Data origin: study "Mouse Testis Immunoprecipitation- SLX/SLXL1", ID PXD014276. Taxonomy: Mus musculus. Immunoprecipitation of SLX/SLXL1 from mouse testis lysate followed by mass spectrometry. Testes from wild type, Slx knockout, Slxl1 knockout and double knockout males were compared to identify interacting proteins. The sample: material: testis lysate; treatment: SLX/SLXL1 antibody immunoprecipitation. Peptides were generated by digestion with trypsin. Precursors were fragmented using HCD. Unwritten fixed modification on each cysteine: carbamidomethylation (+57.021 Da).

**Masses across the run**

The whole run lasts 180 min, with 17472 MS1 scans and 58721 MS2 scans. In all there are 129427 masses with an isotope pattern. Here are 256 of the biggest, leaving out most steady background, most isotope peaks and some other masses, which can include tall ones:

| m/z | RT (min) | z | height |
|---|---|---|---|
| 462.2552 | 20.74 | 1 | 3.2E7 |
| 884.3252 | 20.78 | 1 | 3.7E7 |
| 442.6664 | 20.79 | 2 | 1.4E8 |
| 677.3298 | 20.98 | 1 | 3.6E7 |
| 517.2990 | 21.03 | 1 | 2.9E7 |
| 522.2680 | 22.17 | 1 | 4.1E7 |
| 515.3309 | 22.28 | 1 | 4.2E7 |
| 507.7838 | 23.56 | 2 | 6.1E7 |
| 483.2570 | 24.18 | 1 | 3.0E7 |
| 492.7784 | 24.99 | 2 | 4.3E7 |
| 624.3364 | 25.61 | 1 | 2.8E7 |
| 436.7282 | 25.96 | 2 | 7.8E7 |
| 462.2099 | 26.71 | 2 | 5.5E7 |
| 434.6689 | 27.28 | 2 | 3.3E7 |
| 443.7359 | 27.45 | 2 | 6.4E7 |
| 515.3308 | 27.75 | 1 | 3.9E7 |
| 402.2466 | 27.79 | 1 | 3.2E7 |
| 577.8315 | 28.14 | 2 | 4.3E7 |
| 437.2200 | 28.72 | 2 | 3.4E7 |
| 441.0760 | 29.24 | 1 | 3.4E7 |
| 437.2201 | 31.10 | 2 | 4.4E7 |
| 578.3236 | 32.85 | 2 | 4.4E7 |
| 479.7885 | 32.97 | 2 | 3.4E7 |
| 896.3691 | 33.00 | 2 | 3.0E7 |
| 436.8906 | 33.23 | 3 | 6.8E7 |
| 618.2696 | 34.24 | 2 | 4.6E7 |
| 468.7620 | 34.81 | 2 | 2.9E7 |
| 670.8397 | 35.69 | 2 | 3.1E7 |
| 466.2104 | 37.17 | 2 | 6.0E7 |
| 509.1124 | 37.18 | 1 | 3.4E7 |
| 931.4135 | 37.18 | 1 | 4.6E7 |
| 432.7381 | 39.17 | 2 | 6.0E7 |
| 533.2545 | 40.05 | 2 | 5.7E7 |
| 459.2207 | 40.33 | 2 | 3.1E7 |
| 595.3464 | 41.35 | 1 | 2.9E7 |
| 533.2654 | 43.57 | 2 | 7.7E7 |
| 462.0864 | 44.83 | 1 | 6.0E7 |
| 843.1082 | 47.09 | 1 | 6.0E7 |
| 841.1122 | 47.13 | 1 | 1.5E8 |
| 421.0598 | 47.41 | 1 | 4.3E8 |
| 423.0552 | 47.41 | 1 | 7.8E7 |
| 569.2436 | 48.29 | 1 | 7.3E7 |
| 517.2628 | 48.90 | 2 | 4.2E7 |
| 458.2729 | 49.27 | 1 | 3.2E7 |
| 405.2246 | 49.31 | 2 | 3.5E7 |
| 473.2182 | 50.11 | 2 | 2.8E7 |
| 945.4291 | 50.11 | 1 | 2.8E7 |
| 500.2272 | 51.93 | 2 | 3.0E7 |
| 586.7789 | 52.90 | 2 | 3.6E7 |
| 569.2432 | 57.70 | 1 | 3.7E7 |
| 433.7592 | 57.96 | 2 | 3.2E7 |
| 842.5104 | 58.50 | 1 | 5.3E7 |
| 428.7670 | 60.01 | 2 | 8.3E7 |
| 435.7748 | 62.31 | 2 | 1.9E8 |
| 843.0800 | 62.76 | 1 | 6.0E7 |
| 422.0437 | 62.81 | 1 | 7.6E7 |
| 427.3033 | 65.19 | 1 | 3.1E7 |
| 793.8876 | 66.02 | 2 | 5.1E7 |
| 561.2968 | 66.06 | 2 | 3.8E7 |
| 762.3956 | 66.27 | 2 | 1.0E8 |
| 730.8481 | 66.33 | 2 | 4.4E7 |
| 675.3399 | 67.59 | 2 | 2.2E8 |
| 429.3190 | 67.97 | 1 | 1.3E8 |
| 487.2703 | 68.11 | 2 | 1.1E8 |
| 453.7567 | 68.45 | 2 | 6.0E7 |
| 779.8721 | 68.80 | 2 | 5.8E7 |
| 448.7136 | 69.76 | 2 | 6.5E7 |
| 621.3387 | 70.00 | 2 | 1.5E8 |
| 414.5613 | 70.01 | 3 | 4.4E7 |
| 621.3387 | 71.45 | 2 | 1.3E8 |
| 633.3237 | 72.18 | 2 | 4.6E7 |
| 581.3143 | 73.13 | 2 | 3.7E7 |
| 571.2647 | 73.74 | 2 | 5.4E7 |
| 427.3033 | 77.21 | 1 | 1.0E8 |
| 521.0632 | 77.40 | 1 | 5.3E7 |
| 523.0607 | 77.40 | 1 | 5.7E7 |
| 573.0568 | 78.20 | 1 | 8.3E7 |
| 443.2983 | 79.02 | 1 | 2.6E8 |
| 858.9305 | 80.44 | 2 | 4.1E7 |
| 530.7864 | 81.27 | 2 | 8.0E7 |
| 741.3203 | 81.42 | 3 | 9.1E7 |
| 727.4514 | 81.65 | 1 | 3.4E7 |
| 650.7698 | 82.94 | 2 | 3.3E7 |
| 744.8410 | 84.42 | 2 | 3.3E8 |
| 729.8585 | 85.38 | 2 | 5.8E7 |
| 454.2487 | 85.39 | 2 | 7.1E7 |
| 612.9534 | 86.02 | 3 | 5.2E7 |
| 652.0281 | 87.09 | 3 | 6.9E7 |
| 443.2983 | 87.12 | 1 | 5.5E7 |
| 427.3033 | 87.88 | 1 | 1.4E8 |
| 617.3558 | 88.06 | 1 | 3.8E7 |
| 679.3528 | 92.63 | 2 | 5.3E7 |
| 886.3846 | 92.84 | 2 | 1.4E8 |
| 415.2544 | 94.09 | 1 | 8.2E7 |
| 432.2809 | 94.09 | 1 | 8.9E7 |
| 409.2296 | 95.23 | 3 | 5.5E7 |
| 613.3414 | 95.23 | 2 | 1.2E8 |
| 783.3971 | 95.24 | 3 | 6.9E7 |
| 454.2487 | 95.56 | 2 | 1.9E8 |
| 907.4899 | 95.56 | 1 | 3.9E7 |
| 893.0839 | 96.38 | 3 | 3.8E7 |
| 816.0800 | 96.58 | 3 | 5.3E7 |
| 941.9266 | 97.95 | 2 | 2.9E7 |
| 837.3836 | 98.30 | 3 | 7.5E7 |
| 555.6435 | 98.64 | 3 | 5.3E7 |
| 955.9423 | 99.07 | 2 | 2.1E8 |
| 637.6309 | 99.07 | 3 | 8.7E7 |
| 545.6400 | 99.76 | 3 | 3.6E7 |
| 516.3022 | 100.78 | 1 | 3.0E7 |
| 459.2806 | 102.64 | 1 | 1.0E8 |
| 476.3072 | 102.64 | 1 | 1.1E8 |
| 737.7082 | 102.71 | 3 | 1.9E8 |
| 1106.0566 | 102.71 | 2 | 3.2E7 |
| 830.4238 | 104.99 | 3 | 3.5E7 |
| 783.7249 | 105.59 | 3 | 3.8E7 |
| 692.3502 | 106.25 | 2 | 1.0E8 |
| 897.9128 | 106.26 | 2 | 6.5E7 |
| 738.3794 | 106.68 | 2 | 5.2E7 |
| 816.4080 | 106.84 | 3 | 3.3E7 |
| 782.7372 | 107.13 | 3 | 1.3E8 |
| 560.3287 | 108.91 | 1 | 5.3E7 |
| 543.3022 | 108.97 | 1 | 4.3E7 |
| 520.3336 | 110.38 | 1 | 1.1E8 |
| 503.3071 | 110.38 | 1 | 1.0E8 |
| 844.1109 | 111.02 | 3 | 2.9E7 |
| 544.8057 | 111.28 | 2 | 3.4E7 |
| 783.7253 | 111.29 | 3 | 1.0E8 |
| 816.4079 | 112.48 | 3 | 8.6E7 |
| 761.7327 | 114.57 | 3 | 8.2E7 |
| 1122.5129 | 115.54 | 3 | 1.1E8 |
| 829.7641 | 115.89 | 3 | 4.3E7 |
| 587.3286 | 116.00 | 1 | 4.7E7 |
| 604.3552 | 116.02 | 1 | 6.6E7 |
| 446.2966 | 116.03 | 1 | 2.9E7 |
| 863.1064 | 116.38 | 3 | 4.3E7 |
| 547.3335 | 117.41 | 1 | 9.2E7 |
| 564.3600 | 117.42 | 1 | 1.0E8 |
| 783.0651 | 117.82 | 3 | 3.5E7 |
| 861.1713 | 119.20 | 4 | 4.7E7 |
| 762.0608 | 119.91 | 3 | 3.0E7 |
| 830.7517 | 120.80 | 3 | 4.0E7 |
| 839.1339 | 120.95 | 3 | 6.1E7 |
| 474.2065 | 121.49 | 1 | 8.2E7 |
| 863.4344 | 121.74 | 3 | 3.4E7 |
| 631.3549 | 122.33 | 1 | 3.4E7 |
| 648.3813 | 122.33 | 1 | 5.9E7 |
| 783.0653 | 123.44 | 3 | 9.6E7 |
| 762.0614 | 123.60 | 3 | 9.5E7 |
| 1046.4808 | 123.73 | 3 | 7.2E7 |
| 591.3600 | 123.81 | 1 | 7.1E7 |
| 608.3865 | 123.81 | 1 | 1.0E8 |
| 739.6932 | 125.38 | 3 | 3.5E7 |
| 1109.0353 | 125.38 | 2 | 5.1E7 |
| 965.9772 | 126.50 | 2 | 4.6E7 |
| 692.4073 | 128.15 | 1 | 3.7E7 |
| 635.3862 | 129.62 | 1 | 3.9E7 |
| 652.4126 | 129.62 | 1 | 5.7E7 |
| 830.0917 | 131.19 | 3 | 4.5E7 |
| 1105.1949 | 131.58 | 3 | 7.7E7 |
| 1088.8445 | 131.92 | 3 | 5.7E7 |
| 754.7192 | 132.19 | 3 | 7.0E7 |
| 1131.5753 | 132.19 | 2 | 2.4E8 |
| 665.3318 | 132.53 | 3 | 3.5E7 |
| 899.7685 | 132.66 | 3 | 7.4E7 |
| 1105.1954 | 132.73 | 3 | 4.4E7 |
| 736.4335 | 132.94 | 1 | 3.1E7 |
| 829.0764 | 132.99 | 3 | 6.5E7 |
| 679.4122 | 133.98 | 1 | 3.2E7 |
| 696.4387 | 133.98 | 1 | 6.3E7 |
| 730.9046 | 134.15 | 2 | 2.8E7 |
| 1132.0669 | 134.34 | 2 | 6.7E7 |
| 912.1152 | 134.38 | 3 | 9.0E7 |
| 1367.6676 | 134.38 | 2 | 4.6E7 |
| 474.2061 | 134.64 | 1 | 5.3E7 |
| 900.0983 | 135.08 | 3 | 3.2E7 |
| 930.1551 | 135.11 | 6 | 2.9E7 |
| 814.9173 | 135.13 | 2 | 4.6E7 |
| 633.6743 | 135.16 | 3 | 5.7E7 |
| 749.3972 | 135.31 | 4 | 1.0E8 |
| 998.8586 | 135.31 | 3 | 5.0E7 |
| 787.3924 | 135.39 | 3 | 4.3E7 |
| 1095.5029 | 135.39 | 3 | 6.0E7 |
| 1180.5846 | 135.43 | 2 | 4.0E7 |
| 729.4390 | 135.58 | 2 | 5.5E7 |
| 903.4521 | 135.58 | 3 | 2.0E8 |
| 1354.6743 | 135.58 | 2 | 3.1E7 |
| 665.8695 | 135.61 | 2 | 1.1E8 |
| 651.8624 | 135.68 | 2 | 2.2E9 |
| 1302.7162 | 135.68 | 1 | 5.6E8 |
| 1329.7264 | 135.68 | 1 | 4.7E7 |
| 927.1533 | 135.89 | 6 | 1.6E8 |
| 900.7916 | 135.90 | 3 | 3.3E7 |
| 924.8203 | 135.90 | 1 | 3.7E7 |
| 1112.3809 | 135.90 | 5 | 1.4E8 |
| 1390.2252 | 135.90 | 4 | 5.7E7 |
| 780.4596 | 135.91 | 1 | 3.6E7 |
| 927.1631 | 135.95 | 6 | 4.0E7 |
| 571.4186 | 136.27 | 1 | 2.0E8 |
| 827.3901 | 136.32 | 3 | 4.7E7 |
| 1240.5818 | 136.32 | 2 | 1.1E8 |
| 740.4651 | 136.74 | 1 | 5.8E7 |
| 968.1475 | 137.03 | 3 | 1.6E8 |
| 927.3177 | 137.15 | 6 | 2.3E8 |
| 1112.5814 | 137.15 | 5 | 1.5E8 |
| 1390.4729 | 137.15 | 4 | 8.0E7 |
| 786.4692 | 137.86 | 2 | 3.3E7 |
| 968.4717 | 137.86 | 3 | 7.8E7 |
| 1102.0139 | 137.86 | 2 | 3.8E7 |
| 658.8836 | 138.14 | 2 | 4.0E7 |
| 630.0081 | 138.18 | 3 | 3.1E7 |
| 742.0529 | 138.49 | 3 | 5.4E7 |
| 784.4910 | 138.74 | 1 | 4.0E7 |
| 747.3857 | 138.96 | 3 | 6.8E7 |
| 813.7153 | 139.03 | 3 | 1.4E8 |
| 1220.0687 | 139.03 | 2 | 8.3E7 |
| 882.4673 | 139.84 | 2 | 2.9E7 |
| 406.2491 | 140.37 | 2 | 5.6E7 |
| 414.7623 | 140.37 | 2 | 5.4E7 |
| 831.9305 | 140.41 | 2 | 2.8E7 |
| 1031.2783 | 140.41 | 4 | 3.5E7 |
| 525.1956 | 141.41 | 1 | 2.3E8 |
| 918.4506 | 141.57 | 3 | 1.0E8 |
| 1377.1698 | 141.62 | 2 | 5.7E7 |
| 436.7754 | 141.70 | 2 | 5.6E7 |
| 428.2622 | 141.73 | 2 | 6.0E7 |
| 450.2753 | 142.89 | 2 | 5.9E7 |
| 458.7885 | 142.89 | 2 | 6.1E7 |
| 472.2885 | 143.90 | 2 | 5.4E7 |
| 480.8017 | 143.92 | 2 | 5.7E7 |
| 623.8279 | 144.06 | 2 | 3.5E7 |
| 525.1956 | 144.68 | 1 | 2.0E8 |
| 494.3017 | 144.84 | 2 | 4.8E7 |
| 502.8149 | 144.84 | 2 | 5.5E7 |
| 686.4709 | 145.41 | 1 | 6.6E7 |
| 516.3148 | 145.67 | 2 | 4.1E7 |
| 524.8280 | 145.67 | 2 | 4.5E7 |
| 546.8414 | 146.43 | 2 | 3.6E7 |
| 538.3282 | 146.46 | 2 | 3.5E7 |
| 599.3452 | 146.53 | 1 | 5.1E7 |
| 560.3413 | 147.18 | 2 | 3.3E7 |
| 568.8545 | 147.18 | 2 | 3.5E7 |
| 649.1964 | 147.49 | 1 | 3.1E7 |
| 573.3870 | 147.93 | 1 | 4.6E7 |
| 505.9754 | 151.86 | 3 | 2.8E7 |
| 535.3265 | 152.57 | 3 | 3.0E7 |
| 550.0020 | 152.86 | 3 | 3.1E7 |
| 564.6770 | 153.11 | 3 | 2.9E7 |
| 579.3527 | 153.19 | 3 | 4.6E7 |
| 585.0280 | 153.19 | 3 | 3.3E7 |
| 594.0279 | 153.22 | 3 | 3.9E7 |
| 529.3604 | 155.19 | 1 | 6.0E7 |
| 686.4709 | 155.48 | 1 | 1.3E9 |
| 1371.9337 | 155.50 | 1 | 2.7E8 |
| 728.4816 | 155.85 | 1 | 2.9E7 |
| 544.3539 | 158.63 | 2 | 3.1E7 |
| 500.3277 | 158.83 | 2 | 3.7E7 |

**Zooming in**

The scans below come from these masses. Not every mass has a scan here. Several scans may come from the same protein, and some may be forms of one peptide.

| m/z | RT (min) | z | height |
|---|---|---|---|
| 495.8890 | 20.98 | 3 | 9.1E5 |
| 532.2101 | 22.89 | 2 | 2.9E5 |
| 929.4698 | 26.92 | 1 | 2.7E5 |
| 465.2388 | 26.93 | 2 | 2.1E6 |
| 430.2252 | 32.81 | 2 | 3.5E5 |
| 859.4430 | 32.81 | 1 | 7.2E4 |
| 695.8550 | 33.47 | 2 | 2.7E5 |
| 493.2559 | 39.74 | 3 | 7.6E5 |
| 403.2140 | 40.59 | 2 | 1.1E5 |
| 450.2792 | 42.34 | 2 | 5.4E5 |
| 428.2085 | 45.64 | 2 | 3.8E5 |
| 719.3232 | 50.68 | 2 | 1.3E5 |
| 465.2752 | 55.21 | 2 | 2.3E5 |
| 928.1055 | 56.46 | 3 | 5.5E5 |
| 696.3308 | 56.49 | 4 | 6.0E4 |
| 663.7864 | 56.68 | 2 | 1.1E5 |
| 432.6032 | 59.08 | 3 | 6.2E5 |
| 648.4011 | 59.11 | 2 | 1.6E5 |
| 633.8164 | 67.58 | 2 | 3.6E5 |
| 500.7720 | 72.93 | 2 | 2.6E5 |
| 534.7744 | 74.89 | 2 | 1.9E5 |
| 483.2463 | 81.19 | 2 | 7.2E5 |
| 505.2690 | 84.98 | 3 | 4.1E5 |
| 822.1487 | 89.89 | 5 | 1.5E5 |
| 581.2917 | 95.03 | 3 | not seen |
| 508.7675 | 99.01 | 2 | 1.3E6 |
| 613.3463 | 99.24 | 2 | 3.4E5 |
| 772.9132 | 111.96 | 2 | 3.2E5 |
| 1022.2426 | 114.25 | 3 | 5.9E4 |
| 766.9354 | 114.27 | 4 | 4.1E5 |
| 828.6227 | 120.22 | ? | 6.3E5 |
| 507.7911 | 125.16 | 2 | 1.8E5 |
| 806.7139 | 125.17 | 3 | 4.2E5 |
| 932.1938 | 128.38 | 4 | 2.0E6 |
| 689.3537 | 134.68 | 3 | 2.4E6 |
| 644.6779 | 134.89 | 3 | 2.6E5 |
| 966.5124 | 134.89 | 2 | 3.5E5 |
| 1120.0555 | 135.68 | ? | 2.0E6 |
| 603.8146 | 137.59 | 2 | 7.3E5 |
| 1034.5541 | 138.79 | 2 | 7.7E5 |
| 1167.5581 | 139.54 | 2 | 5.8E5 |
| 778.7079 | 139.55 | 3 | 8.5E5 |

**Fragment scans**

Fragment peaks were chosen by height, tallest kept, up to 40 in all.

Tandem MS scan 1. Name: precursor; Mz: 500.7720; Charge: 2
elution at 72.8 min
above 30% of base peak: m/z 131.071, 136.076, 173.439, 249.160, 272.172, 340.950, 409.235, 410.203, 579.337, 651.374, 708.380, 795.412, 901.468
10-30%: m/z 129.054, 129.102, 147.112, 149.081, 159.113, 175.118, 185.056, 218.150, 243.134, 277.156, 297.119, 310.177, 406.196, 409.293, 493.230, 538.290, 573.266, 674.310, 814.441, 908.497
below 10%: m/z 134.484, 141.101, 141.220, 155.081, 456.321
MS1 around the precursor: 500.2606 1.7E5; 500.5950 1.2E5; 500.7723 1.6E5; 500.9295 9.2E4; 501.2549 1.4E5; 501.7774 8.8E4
Ranking:
* VSYIEVYK (confidence 99%)
Source protein: Kinesin-like protein KIF27 (Kif27, Q7M6Z4)
Explained peaks: 136.076 = imm(Y), 901.468 = y7, 651.374 = y5, 814.441 = y6, 159.113 = a2, 406.196 = YIE internal, 493.230 = SYIE internal, 310.177 = y2, 538.290 = y4, 129.102 = y1-H2O, 147.112 = y1
Probable second peptide in the scan: QADLYISEGLHPR/3 at m/z 500.26, with 175.118 = y1, 272.172 = y2, 409.235 = y3, 579.337 = y5, 708.380 = y6, 795.412 = y7, 908.497 = y8

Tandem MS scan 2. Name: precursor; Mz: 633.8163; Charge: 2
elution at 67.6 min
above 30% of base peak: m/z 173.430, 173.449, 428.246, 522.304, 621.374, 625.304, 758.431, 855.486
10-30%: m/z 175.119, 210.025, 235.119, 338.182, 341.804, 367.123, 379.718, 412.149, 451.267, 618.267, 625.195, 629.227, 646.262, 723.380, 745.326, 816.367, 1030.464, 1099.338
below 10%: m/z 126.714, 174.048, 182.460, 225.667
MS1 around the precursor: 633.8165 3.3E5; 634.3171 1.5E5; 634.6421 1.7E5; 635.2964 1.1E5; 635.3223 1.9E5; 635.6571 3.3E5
Ranking:
* [-17.0265]-QADNPHVALYR (confidence 99%)
Source protein: Hypoxia up-regulated protein 1 (Hyou1, Q9JKR6)
Explained peaks: 621.374 = y5, 522.304 = y4, 855.486 = y7, 428.246 = y7 2+, 758.431 = y6, 625.304 = prec-NH3 2+, 235.119 = PH internal, 646.262 = b6, 618.267 = a6, 745.326 = b7, 629.227 = b6-NH3, 816.367 = b8, 451.267 = y3, 175.119 = y1, 412.149 = b4, 379.718 = y6 2+, 338.182 = y2

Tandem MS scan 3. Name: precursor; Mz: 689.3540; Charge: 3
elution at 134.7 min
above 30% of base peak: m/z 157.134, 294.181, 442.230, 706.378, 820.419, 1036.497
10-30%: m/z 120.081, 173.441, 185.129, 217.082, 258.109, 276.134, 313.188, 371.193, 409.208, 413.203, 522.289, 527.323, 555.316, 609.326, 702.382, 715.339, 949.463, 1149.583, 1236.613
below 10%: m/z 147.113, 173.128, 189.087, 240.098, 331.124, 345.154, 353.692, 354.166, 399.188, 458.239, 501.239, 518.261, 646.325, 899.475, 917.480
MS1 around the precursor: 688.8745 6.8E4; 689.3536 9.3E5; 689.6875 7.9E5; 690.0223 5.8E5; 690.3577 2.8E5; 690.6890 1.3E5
Ranking:
* AIQEIFQSISENPSIDFK (confidence 99%)
Source protein: Kinesin-like protein KIF27 (Kif27, Q7M6Z4)
Explained peaks: 706.378 = y6, 1036.497 = y9, 442.230 = b4, 157.134 = a2, 820.419 = y7, 294.181 = y2, 555.316 = b5, 413.203 = PSID internal, 120.081 = imm(F), 258.109 = QE internal, 371.193 = IQE internal, 409.208 = y3, 276.134 = FQ internal, 313.188 = b3, 949.463 = y8, 185.129 = b2, 1236.613 = y11, 702.382 = b6, 609.326 = y5, 217.082 = SE internal, 522.289 = y4, 1149.583 = y10, 527.323 = a5, 331.124 = SEN internal, 147.113 = y1, 518.261 = QEIF internal, 917.480 = b8, 240.098 = QE-H2O internal, 189.087 = SE-CO internal, 353.692 = y6 2+

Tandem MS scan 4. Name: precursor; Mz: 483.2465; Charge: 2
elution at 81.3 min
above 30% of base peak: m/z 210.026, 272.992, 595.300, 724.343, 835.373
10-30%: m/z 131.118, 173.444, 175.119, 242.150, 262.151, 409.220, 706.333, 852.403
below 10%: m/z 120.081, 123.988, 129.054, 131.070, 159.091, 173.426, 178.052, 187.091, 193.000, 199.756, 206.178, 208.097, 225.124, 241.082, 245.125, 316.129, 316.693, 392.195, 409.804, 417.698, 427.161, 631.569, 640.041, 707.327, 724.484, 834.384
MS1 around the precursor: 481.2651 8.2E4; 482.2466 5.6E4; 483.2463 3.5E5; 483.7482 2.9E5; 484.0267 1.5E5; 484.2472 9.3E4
Ranking:
* LQEWFSR (confidence 99%)
Source protein: Kinesin-like protein KIF27 (Kif27, Q7M6Z4)
Explained peaks: 724.343 = y5, 595.300 = y4, 835.373 = y6-NH3, 852.403 = y6, 409.220 = y3, 242.150 = b2, 706.333 = y5-H2O, 175.119 = y1, 262.151 = y2, 417.698 = y6-H2O 2+, 120.081 = imm(F), 159.091 = imm(W), 225.124 = b2-NH3, 245.125 = y2-NH3, 392.195 = y3-NH3, 316.129 = EW internal, 834.384 = y6-H2O

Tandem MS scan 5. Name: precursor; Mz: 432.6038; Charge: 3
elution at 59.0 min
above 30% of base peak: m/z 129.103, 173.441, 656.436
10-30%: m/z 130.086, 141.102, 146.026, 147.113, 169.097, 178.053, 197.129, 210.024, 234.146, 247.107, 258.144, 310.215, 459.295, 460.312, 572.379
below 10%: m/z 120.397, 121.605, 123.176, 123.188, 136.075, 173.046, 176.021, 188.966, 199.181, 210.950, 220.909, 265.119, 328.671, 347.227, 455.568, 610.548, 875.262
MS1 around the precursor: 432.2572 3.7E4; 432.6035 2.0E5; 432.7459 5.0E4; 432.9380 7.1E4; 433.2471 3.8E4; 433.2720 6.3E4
Ranking:
* LPATEKPVLLSK (confidence 90%)
Source protein: Hypoxia up-regulated protein 1 (Hyou1, Q9JKR6)
Explained peaks: 129.103 = y1-H2O, 656.436 = y6, 234.146 = y2, 460.312 = y4, 130.086 = y1-NH3, 310.215 = PVL internal, 147.113 = y1, 347.227 = y3

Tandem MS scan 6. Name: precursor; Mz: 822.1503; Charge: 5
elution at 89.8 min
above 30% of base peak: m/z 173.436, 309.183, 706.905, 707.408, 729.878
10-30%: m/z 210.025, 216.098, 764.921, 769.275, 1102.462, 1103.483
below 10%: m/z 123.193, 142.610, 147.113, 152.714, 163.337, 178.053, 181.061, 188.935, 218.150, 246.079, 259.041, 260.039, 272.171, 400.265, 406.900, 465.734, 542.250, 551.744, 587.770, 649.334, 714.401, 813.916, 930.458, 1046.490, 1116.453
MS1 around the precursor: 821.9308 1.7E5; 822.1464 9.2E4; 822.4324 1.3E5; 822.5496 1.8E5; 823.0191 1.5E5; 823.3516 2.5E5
Ranking:
* SQMLMGHLEDQDEVLHCQFSDNSDDEDSEGQEKPR picked at isotope +1 (confidence 60%)
Source protein: Kinesin-like protein KIF27 (Kif27, Q7M6Z4), if the peptide is right
Explained peaks: 216.098 = b2, 272.171 = y2, 930.458 = y8, 465.734 = y8 2+, 587.770 = y10 2+, 400.265 = y3

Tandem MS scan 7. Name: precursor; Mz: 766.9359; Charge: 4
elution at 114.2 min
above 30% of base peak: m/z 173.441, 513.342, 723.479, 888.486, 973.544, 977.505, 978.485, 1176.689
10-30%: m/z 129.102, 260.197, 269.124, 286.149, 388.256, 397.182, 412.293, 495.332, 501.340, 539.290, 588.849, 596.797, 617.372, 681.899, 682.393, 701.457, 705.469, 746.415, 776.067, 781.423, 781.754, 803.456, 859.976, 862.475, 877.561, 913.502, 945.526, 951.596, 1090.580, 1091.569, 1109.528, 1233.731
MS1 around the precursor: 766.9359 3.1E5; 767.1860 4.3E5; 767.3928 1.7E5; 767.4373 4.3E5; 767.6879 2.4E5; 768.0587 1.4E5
Ranking:
* KAVLTPLPGNQGIGNLEEGPQHLTVLQLK (confidence 99%)
Source protein: Kinesin-like protein KIF27 (Kif27, Q7M6Z4)
Explained peaks: 723.479 = b7, 888.486 = y16 2+, 513.342 = b5, 973.544 = y18 2+, 1176.689 = b12, 1233.731 = y11, 781.754 = y22 3+ iso1, 412.293 = b4, 495.332 = b5-H2O, 501.340 = y4, 397.182 = PGNQ internal, 269.124 = PGN internal, 705.469 = b7-H2O, 617.372 = y11 2+, 859.976 = y15 2+, 260.197 = y2, 588.849 = b12 2+, 129.102 = y1-H2O, 746.415 = y13 2+, 701.457 = y6, 951.596 = y8, 781.423 = y22 3+, 681.899 = y12 2+, 388.256 = y3, 877.561 = b9

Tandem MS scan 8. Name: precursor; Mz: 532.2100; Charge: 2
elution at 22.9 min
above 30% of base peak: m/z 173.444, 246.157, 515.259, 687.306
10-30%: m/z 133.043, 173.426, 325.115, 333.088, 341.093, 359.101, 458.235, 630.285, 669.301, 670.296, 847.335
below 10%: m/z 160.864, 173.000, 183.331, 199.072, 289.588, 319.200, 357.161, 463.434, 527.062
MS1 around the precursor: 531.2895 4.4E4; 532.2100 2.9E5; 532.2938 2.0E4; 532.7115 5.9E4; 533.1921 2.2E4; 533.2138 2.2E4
Ranking:
* ESCGDGPDAR (confidence 99%)
Source protein: Kinesin-like protein KIF27 (Kif27, Q7M6Z4)
Explained peaks: 515.259 = y5, 687.306 = y7, 246.157 = y2, 133.043 = imm(C(cam)), 847.335 = y8, 630.285 = y6, 458.235 = y4, 359.101 = b3-H2O, 669.301 = y7-H2O, 333.088 = CGD internal, 199.072 = b2-H2O

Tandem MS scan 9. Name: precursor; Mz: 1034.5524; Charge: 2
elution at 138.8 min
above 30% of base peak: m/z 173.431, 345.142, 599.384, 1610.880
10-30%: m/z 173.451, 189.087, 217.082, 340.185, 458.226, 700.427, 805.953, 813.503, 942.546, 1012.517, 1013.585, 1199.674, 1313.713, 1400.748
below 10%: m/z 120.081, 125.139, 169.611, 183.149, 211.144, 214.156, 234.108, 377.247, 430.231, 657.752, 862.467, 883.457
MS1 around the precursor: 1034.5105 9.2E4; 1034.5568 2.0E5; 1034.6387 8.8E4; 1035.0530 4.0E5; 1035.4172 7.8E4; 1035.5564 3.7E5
Ranking:
* SEQIPLSNWAELTPELLK (confidence 99%)
Source protein: Ropporin-1 (Ropn1, Q9ESG2)
Explained peaks: 345.142 = b3, 1610.880 = y14, 599.384 = y5, 217.082 = b2, 1013.585 = y9, 700.427 = y6, 805.953 = y14 2+, 458.226 = b4, 1400.748 = y12, 813.503 = y7, 1199.674 = y10, 942.546 = y8, 1313.713 = y11, 189.087 = a2, 340.185 = PEL internal, 211.144 = IP internal, 430.231 = a4, 183.149 = IP-CO internal

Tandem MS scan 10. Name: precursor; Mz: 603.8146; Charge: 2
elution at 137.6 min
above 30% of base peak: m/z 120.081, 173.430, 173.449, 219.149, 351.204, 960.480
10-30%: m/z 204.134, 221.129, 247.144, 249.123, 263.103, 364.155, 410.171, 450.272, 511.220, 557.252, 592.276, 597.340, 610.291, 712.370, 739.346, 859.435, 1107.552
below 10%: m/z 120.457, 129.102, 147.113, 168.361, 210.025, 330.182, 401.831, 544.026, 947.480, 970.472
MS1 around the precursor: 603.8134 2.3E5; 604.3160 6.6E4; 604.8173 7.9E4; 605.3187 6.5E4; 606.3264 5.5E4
Ranking:
* VFTFDFVFGK (confidence 99%)
Source protein: Kinesin-like protein KIF27 (Kif27, Q7M6Z4)
Explained peaks: 120.081 = imm(F), 219.149 = a2, 351.204 = y3, 960.480 = y8, 247.144 = b2, 859.435 = y7, 221.129 = FT-CO internal, 712.370 = y6, 597.340 = y5, 511.220 = FTFD internal, 204.134 = y2, 410.171 = FDF internal, 249.123 = FT internal, 739.346 = b6-H2O, 610.291 = b5, 592.276 = b5-H2O, 1107.552 = y9, 450.272 = y4, 263.103 = FD internal, 330.182 = b3-H2O, 147.113 = y1, 129.102 = y1-H2O

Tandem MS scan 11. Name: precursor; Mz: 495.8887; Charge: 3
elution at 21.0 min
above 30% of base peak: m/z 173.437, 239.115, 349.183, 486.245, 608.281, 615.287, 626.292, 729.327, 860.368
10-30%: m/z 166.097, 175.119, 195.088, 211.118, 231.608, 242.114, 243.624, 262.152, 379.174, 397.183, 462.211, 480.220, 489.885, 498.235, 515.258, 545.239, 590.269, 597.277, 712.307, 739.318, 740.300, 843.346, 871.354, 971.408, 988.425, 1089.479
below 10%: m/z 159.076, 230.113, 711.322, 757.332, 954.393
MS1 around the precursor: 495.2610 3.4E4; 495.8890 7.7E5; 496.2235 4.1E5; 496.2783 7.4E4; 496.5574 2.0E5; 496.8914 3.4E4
Ranking:
* HTGTTQMNEHSSR (confidence 99%)
Source protein: Kinesin-like protein KIF27 (Kif27, Q7M6Z4)
Explained peaks: 729.327 = y6, 486.245 = y4, 860.368 = y7, 349.183 = y3, 615.287 = y5, 608.281 = b6-H2O, 239.115 = b2, 626.292 = b6, 988.425 = y8, 971.408 = y8-NH3, 480.220 = b5-H2O, 175.119 = y1, 597.277 = y5-H2O, 740.300 = b7-NH3, 843.346 = y7-NH3, 712.307 = y6-NH3, 489.885 = prec-H2O 3+, 262.152 = y2, 379.174 = b7 2+, 498.235 = b5, 739.318 = b7-H2O, 1089.479 = y9, 397.183 = b4, 243.624 = y4 2+, 211.118 = a2, 545.239 = y9 2+, 230.113 = TQ internal, 711.322 = y6-H2O, 757.332 = b7, 159.076 = TG internal

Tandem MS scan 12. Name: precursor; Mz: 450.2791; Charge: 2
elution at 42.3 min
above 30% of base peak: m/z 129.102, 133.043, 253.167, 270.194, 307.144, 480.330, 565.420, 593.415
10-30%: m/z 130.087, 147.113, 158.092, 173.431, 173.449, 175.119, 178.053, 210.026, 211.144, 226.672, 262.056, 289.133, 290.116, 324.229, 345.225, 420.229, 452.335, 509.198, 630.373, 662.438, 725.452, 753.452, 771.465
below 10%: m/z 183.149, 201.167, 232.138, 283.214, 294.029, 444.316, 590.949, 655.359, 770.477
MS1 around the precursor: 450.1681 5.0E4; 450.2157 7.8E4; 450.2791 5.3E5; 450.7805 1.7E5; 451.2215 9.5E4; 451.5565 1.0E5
Ranking:
* IRPLLCK (confidence 95%)
Source protein: Kinesin-like protein KIF27 (Kif27, Q7M6Z4)
Explained peaks: 593.415 = b5, 565.420 = a5, 480.330 = b4, 253.167 = b2-NH3, 307.144 = y2, 133.043 = imm(C(cam)), 129.102 = y1-H2O, 270.194 = b2, 147.113 = y1, 452.335 = a4, 130.087 = y1-NH3, 630.373 = y5, 725.452 = a6, 211.144 = PL internal, 753.452 = b6, 420.229 = y3, 289.133 = y2-H2O, 290.116 = y2-NH3, 324.229 = PLL internal, 183.149 = PL-CO internal

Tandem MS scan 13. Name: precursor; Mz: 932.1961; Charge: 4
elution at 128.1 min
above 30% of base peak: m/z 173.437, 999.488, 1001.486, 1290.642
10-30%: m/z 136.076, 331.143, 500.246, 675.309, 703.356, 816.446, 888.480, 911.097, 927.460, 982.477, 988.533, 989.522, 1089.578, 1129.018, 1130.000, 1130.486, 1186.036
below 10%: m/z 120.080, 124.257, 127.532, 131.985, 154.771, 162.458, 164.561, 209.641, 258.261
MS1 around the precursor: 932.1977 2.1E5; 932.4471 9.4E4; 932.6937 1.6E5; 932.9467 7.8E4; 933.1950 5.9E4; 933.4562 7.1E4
Ranking: no confident match

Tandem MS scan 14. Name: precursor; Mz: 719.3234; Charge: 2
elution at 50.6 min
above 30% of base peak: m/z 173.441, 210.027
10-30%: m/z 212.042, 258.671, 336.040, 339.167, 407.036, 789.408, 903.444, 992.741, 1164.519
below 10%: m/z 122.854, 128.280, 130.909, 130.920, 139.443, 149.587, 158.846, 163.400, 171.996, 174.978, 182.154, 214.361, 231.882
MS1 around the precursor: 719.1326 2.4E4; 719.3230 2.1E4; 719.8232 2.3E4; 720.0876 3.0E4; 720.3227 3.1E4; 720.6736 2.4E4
Ranking:
* ICTCNPQQFNR (confidence 90%)
Source protein: RIKEN cDNA 1700010I14 gene (1700010I14Rik, A0A3B2W887)
Explained peaks: 789.408 = y6, 1164.519 = y9, 903.444 = y7

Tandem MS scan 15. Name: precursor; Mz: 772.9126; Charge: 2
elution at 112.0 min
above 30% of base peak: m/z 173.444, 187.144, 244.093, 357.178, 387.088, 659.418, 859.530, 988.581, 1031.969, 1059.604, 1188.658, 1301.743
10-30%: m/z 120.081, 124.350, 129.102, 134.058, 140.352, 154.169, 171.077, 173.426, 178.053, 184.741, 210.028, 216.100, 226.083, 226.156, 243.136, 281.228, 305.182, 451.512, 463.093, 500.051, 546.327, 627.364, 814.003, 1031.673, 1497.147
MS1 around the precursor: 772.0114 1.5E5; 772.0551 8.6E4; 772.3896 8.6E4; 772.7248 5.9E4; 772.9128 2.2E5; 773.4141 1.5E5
Ranking:
* NELEAESLLLQSAK (confidence 99%)
Source protein: RIKEN cDNA 1700010I14 gene (1700010I14Rik, A0A3B2W887)
Explained peaks: 244.093 = b2, 1059.604 = y10, 357.178 = b3, 1188.658 = y11, 988.581 = y9, 859.530 = y8, 1301.743 = y12, 659.418 = y6, 216.100 = a2, 546.327 = y5, 243.136 = EL internal, 305.182 = y3, 226.083 = b2-H2O, 129.102 = y1-H2O

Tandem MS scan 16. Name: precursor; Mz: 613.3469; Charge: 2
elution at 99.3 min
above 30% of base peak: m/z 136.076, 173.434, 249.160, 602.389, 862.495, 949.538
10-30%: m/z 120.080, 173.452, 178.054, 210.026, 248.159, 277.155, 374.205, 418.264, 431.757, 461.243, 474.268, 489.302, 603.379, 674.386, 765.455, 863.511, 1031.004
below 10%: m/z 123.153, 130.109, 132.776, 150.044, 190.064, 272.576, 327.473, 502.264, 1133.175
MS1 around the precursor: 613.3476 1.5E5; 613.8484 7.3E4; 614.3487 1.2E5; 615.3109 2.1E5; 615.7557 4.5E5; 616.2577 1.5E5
Ranking:
* YISPYLAGITK (confidence 99%)
Source protein: RIKEN cDNA 1700010I14 gene (1700010I14Rik, A0A3B2W887)
Explained peaks: 249.160 = a2, 136.076 = imm(Y), 949.538 = y9, 862.495 = y8, 602.389 = y6, 277.155 = b2, 489.302 = y5, 418.264 = y4, 431.757 = y8 2+, 765.455 = y7, 248.159 = y2, 461.243 = b4, 374.205 = PYL internal, 502.264 = PYLAG internal

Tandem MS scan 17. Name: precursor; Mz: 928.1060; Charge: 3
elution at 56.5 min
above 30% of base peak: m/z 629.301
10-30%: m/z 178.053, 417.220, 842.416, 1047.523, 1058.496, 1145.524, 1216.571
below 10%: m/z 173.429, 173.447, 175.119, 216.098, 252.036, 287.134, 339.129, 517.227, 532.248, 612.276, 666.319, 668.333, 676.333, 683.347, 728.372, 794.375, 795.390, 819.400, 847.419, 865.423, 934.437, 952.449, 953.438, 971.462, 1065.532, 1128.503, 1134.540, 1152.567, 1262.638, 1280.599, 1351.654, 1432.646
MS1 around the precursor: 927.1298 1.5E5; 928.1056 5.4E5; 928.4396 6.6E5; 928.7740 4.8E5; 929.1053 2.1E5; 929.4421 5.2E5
Ranking:
* EALQSHQASISQASQASSENVPDQNR (confidence 99%)
Source protein: Kinesin-like protein KIF27 (Kif27, Q7M6Z4)
Explained peaks: 629.301 = y5, 1145.524 = y10, 842.416 = y7, 417.220 = y3, 1058.496 = y9, 1216.571 = y11, 1047.523 = b10-H2O, 865.423 = b8, 216.098 = QS internal, 971.462 = y8, 952.449 = b9, 728.372 = y6, 1065.532 = b10, 819.400 = b16 2+, 934.437 = b9-H2O, 287.134 = QAS internal, 612.276 = y5-NH3, 794.375 = b7, 676.333 = b13 2+, 1152.567 = b11, 1128.503 = y10-NH3, 532.248 = y4, 1351.654 = b13, 666.319 = b6, 953.438 = y8-H2O, 1262.638 = b12-H2O, 1134.540 = b11-H2O, 847.419 = b8-H2O, 175.119 = y1

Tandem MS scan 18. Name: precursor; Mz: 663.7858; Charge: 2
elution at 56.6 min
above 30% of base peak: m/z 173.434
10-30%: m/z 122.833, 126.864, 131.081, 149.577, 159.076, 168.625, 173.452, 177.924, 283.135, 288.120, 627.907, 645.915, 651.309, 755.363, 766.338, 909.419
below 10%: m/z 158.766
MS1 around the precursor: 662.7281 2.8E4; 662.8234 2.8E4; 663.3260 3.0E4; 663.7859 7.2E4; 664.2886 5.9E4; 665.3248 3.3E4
Ranking:
* SAEMAADAGDNFK (confidence 90%)
Source protein: Actin-like protein 7B (Actl7b, Q9QY83)
Explained peaks: 651.309 = y6, 288.120 = b3, 766.338 = y7, 159.076 = b2, 131.081 = a2

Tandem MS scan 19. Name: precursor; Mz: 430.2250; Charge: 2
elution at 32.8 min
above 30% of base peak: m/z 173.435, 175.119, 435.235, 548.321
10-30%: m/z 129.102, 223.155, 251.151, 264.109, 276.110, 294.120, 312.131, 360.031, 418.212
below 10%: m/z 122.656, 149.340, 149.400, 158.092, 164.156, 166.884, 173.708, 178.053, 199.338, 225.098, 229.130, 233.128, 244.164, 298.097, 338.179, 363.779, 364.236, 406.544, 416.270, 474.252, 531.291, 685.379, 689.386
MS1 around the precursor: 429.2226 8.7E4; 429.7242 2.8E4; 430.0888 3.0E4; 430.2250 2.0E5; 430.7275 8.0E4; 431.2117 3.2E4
Ranking:
* SSHIPYR (confidence 99%)
Source protein: Kinesin-like protein KIF27 (Kif27, Q7M6Z4)
Explained peaks: 435.235 = y3, 548.321 = y4, 175.119 = y1, 312.131 = b3, 223.155 = HI-CO internal, 294.120 = b3-H2O, 418.212 = y3-NH3, 251.151 = HI internal, 685.379 = y5, 225.098 = SH internal, 531.291 = y4-NH3, 338.179 = y2, 158.092 = y1-NH3

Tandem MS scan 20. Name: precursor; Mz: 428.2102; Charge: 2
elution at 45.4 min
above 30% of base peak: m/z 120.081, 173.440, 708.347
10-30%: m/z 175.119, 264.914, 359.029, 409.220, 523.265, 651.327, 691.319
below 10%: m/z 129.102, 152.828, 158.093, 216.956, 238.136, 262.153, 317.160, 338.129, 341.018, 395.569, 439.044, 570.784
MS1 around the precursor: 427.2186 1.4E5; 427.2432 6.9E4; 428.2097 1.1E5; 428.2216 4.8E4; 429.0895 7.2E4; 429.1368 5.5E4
Ranking:
* FGQNFSR (confidence 99%)
Source protein: Ly6/PLAUR domain containing 10 (Lypd10, Q810N3)
Explained peaks: 120.081 = imm(F), 708.347 = y6, 175.119 = y1, 523.265 = y4, 409.220 = y3, 651.327 = y5, 691.319 = y6-NH3, 262.153 = y2, 317.160 = y5-H2O 2+, 158.093 = y1-NH3

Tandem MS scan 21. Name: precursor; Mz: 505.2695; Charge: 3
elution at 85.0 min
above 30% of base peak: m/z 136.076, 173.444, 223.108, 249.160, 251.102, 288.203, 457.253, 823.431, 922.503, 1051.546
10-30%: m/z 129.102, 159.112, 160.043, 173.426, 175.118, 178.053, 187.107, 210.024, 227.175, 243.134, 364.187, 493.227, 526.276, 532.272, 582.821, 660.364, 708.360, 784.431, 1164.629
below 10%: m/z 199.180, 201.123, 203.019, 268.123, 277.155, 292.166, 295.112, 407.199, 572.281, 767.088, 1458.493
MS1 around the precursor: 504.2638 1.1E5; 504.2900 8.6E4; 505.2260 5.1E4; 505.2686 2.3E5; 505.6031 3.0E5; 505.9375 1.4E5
Compared with scan 1, this peptide measures about 513.26 Da heavier. Moved by the same mass: that scan's y1 to 660.364 (y5 here), y2 to 823.431 (y6 here), y4 to 1051.546 (y8 here), y5 to 1164.629 (y9 here).
Ranking:
* VSYIEVYKEDLR (confidence 99%)
Source protein: Kinesin-like protein KIF27 (Kif27, Q7M6Z4)
Explained peaks: 288.203 = y2, 823.431 = y6, 1051.546 = y8, 136.076 = imm(Y), 922.503 = y7, 223.108 = SY-CO internal, 249.160 = YI-CO internal, 251.102 = SY internal, 660.364 = y5, 159.112 = a2, 1164.629 = y9, 175.118 = y1, 532.272 = y4, 243.134 = IE internal, 582.821 = y9 2+, 187.107 = b2, 364.187 = SYI internal, 493.227 = SYIE internal, 526.276 = y8 2+, 277.155 = YI internal, 292.166 = YK internal

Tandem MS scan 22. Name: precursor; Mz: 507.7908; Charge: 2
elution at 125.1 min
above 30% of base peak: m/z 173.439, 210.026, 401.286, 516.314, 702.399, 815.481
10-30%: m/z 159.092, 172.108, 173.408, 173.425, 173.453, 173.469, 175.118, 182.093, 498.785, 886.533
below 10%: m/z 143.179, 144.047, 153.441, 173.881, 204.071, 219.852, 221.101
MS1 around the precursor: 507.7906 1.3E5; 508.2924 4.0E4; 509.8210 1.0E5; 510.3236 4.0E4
Ranking:
* QALWDLIR (confidence 99%)
Source protein: RIKEN cDNA 1700010I14 gene (1700010I14Rik, A0A3B2W887)
Explained peaks: 702.399 = y5, 815.481 = y6, 516.314 = y4, 401.286 = y3, 498.785 = prec-H2O 2+, 159.092 = imm(W), 182.093 = b2-H2O, 175.118 = y1, 172.108 = a2

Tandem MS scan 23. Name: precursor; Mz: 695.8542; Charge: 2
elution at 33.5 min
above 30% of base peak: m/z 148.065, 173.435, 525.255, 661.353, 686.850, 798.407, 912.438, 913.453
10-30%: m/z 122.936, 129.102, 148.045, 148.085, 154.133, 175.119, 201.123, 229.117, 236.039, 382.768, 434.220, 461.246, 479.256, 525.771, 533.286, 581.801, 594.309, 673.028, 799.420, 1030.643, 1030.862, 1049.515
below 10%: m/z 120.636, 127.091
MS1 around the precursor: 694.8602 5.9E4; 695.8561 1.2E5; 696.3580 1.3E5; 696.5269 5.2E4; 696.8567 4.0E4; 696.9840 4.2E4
Ranking:
* EVLHNHQVCVR (confidence 99%)
Source protein: Kinesin-like protein KIF27 (Kif27, Q7M6Z4)
Explained peaks: 912.438 = y7, 798.407 = y6, 686.850 = prec-H2O 2+, 525.255 = y8 2+, 661.353 = y5, 434.220 = y3, 581.801 = y9 2+, 1049.515 = y8, 479.256 = b4, 175.119 = y1, 533.286 = y4, 461.246 = b4-H2O, 201.123 = a2, 229.117 = b2

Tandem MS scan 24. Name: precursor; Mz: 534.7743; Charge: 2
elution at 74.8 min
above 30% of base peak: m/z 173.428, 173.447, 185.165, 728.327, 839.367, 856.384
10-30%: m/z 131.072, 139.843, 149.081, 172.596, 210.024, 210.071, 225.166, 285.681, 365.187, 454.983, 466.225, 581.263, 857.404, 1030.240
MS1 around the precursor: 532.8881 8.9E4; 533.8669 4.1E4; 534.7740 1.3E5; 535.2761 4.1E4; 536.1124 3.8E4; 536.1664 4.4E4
Ranking:
* LVQFDTSMK (confidence 99%)
Source protein: Mitochondrial amidoxime reducing component 2 (Mtarc2, Q922Q1)
Explained peaks: 185.165 = a2, 728.327 = y6, 856.384 = y7, 839.367 = y7-NH3, 581.263 = y5, 365.187 = y3, 466.225 = y4

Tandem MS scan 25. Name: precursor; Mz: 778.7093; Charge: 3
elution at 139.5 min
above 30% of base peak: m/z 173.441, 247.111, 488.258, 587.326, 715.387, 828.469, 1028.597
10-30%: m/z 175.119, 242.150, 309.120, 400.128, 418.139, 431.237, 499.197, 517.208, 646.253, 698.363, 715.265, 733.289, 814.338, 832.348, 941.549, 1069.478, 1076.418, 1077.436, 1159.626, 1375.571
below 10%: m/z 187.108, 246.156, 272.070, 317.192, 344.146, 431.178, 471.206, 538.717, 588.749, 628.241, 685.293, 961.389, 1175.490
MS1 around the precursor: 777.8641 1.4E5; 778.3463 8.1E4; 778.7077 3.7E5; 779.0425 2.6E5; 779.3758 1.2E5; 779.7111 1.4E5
Ranking:
* ECQVESVEDVMSLLQVGNAAR (confidence 99%)
Source protein: Kinesin-like protein KIF27 (Kif27, Q7M6Z4)
Explained peaks: 715.387 = y7, 828.469 = y8, 488.258 = y5, 587.326 = y6, 1028.597 = y10, 1076.418 = b9, 400.128 = b3-H2O, 1159.626 = y11, 499.197 = b4-H2O, 646.253 = b5, 814.338 = b7-H2O, 941.549 = y9, 517.208 = b4, 431.237 = y4, 832.348 = b7, 418.139 = b3, 175.119 = y1, 733.289 = b6, 242.150 = LQ internal, 715.265 = b6-H2O, 698.363 = y7-NH3, 272.070 = b2-H2O, 317.192 = y3, 628.241 = b5-H2O, 431.178 = SVED internal, 246.156 = y2, 1175.490 = b10, 344.146 = VED internal, 187.108 = SV internal, 961.389 = b8

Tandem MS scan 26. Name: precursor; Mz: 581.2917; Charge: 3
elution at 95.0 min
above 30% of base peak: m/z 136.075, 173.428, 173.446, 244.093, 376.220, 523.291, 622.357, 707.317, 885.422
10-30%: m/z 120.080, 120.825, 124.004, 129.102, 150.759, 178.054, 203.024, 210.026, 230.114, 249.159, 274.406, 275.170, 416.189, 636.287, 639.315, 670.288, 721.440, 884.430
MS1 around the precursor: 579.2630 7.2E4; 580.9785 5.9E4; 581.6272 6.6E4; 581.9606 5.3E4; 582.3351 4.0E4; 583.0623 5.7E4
Ranking:
* YQCALAADQVVFTQK (confidence 90%)
Source protein: Kinesin-like protein KIF27 (Kif27, Q7M6Z4)
Explained peaks: 622.357 = y5, 136.075 = imm(Y), 707.317 = b6, 523.291 = y4, 376.220 = y3, 636.287 = b5, 275.170 = y2, 120.080 = imm(F), 129.102 = y1-H2O

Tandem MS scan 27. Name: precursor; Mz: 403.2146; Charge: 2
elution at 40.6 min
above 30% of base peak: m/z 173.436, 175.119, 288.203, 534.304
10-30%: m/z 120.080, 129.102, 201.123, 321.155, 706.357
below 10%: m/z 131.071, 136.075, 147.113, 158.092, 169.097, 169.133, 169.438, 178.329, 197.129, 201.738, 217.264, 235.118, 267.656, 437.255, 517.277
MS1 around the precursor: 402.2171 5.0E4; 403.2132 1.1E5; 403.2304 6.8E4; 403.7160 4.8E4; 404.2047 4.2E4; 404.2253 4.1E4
Ranking:
* VGDPVYR (confidence 75%)
Source protein: Mitochondrial amidoxime reducing component 2 (Mtarc2, Q922Q1), if the peptide is right
Explained peaks: 534.304 = y4, 175.119 = y1, 706.357 = y6, 129.102 = a2, 321.155 = y2-NH3, 517.277 = y4-NH3, 169.133 = PV-CO internal, 267.656 = y4 2+, 437.255 = y3, 158.092 = y1-NH3, 197.129 = PV internal, 136.075 = imm(Y)

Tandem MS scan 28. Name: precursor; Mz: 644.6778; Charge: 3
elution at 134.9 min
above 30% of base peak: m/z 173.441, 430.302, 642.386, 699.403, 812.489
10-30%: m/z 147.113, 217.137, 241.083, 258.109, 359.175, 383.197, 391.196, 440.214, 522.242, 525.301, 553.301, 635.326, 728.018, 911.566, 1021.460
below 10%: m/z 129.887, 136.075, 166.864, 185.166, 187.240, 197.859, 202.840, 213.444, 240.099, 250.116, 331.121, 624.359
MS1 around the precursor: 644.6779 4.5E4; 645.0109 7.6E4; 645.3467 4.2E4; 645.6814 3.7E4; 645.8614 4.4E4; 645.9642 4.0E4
Ranking:
* MLNYIEQEVIGPDGLIK (confidence 99%)
Source protein: Ropporin-1 (Ropn1, Q9ESG2)
Explained peaks: 699.403 = y7, 812.489 = y8, 642.386 = y6, 430.302 = y4, 522.242 = b4, 359.175 = b3, 911.566 = y9, 391.196 = LNY internal, 217.137 = a2, 1021.460 = b8, 635.326 = b5, 258.109 = EQ internal, 147.113 = y1, 240.099 = EQ-H2O internal, 136.075 = imm(Y)

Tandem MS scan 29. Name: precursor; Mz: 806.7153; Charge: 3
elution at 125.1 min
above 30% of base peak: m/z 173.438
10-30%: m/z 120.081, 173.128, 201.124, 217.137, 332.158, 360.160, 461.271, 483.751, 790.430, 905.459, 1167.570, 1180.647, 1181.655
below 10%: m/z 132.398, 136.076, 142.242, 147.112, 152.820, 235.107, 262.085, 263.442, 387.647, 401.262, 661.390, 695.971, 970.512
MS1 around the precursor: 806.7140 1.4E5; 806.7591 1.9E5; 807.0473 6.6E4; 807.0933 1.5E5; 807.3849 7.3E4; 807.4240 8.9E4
Ranking:
* TVMITCVSPSSSDFDESLNSLK picked at isotope +1 (confidence 90%)
Source protein: Kinesin-like protein KIF27 (Kif27, Q7M6Z4)
Explained peaks: 905.459 = y8, 120.081 = imm(F), 173.128 = a2, 201.124 = b2, 461.271 = y4, 790.430 = y7, 1167.570 = y10, 332.158 = b3, 661.390 = y6, 147.112 = y1

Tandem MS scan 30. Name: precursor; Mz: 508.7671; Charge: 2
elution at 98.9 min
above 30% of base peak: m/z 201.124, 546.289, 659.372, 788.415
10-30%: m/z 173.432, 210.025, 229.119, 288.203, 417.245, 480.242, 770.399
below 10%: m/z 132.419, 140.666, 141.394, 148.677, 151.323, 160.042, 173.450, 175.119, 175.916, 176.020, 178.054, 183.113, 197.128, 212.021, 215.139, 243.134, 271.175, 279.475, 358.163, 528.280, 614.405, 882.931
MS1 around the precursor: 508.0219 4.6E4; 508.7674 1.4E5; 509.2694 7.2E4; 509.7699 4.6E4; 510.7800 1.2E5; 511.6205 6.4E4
Ranking:
* DLELEELR (confidence 99%)
Source protein: Kinesin-like protein KIF27 (Kif27, Q7M6Z4)
Explained peaks: 201.124 = a2, 788.415 = y6, 659.372 = y5, 546.289 = y4, 229.119 = b2, 288.203 = y2, 770.399 = y6-H2O, 417.245 = y3, 175.119 = y1, 528.280 = y4-H2O, 243.134 = LE internal, 358.163 = b3, 215.139 = LE-CO internal, 271.175 = y2-NH3

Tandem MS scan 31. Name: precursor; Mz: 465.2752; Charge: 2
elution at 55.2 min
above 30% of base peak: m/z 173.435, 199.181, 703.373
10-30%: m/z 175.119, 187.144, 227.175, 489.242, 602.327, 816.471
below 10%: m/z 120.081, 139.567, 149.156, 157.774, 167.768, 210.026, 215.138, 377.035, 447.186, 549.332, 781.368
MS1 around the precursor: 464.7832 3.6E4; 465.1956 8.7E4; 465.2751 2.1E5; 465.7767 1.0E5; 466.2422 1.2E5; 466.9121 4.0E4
Ranking:
* IITIGQER (confidence 99%)
Source protein: Actin-like protein 7B (Actl7b, Q9QY83)
Explained peaks: 703.373 = y6, 199.181 = a2, 489.242 = y4, 602.327 = y5, 175.119 = y1, 187.144 = IT-CO internal, 227.175 = b2, 215.138 = IT internal

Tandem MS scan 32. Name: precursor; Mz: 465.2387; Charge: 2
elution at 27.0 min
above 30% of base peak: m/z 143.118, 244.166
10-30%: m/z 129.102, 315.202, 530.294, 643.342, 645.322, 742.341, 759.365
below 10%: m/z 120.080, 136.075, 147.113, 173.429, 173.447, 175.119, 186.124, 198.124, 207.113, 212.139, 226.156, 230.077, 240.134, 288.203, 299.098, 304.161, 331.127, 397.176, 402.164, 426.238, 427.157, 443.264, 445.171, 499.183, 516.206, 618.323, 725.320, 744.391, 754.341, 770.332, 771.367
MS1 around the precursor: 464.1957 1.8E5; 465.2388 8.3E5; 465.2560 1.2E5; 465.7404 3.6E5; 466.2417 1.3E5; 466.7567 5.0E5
Ranking:
* NLGNESAPK (confidence 98%)
Source protein: Olfactory receptor (Or2p2, Q8VFG4)
Explained peaks: 244.166 = y2, 645.322 = y6, 315.202 = y3, 129.102 = y1-H2O, 147.113 = y1, 226.156 = y2-H2O, 402.164 = NESA internal, 331.127 = NES internal

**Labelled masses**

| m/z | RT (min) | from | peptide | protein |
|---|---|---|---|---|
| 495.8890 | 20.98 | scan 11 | HTGTTQMNEHSSR | Kif27 |
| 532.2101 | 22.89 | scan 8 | ESCGDGPDAR | Kif27 |
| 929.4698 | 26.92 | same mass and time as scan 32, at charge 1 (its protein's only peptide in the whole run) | NLGNESAPK | Or2p2 (rests on one peptide) |
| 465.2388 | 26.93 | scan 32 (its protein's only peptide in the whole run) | NLGNESAPK | Or2p2 (rests on one peptide) |
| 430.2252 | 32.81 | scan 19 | SSHIPYR | Kif27 |
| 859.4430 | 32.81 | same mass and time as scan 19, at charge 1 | SSHIPYR | Kif27 |
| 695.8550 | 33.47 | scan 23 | EVLHNHQVCVR | Kif27 |
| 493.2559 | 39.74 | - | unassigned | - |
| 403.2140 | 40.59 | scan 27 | VGDPVYR (uncertain) | Mtarc2, if the peptide is right |
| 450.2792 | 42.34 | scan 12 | IRPLLCK | Kif27 |
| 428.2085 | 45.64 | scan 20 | FGQNFSR | Lypd10 |
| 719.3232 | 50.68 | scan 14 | ICTCNPQQFNR | RIKEN cDNA 1700010I14 gene (A0A3B2W887) |
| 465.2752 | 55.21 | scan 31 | IITIGQER | Actl7b |
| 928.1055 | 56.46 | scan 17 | EALQSHQASISQASQASSENVPDQNR | Kif27 |
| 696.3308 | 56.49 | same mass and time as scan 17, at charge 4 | EALQSHQASISQASQASSENVPDQNR | Kif27 |
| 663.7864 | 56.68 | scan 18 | SAEMAADAGDNFK | Actl7b |
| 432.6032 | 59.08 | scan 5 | LPATEKPVLLSK | Hyou1 |
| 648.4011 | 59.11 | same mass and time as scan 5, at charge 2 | LPATEKPVLLSK | Hyou1 |
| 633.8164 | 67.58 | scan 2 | [-17.0265]-QADNPHVALYR | Hyou1 |
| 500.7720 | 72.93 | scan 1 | VSYIEVYK | Kif27 |
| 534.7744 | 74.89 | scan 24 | LVQFDTSMK | Mtarc2 |
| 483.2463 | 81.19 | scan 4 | LQEWFSR | Kif27 |
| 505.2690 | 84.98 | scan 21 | VSYIEVYKEDLR | Kif27 |
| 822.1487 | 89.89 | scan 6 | SQMLMGHLEDQDEVLHCQFSDNSDDEDSEGQEKPR picked at isotope +1 (uncertain) | Kif27, if the peptide is right |
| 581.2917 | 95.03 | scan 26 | YQCALAADQVVFTQK | Kif27 |
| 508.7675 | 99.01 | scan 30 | DLELEELR | Kif27 |
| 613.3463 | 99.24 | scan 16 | YISPYLAGITK | RIKEN cDNA 1700010I14 gene (A0A3B2W887) |
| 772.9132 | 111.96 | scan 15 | NELEAESLLLQSAK | RIKEN cDNA 1700010I14 gene (A0A3B2W887) |
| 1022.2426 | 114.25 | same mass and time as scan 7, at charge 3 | KAVLTPLPGNQGIGNLEEGPQHLTVLQLK | Kif27 |
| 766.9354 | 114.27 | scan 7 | KAVLTPLPGNQGIGNLEEGPQHLTVLQLK | Kif27 |
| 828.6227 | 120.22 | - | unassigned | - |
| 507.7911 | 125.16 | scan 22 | QALWDLIR | RIKEN cDNA 1700010I14 gene (A0A3B2W887) |
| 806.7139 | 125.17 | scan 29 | TVMITCVSPSSSDFDESLNSLK picked at isotope +1 | Kif27 |
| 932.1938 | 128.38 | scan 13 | unassigned | - |
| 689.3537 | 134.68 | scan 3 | AIQEIFQSISENPSIDFK | Kif27 |
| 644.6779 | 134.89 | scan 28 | MLNYIEQEVIGPDGLIK | Ropn1 |
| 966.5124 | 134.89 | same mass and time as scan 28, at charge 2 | MLNYIEQEVIGPDGLIK | Ropn1 |
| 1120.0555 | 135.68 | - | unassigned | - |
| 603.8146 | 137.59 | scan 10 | VFTFDFVFGK | Kif27 |
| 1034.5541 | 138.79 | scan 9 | SEQIPLSNWAELTPELLK | Ropn1 |
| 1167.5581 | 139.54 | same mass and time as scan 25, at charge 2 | ECQVESVEDVMSLLQVGNAAR | Kif27 |
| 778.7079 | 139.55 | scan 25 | ECQVESVEDVMSLLQVGNAAR | Kif27 |

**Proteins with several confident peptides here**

- Scans 1, 3, 4, 7, 8, 10, 11, 12, 17, 19, 21, 23, 25, 26, 29 and 30: 16 peptides of Kinesin-like protein KIF27 (Kif27, Q7M6Z4). These scans cover residues 12-29, 44-53, 113-130, 133-144, 173-206, 288-294, 312-333, 368-393, 439-445, 451-479, 485-507 and 565-574 of its 1394 residues. Scan 6 may belong here too.
- Scans 2 and 5: 2 peptides of Hypoxia up-regulated protein 1 (Hyou1, Q9JKR6). These scans cover residues 107-117 and 878-889 of its 999 residues.
- Scans 9 and 28: 2 peptides of Ropporin-1 (Ropn1, Q9ESG2). These scans cover residues 56-73 and 183-199 of its 212 residues.
- Scans 14, 15, 16 and 22: 4 peptides of RIKEN cDNA 1700010I14 gene (1700010I14Rik, A0A3B2W887). These scans cover residues 213-223, 268-278, 369-382 and 483-490 of its 512 residues.
- Scans 18 and 31: 2 peptides of Actin-like protein 7B (Actl7b, Q9QY83). These scans cover residues 85-97 and 291-298 of its 418 residues.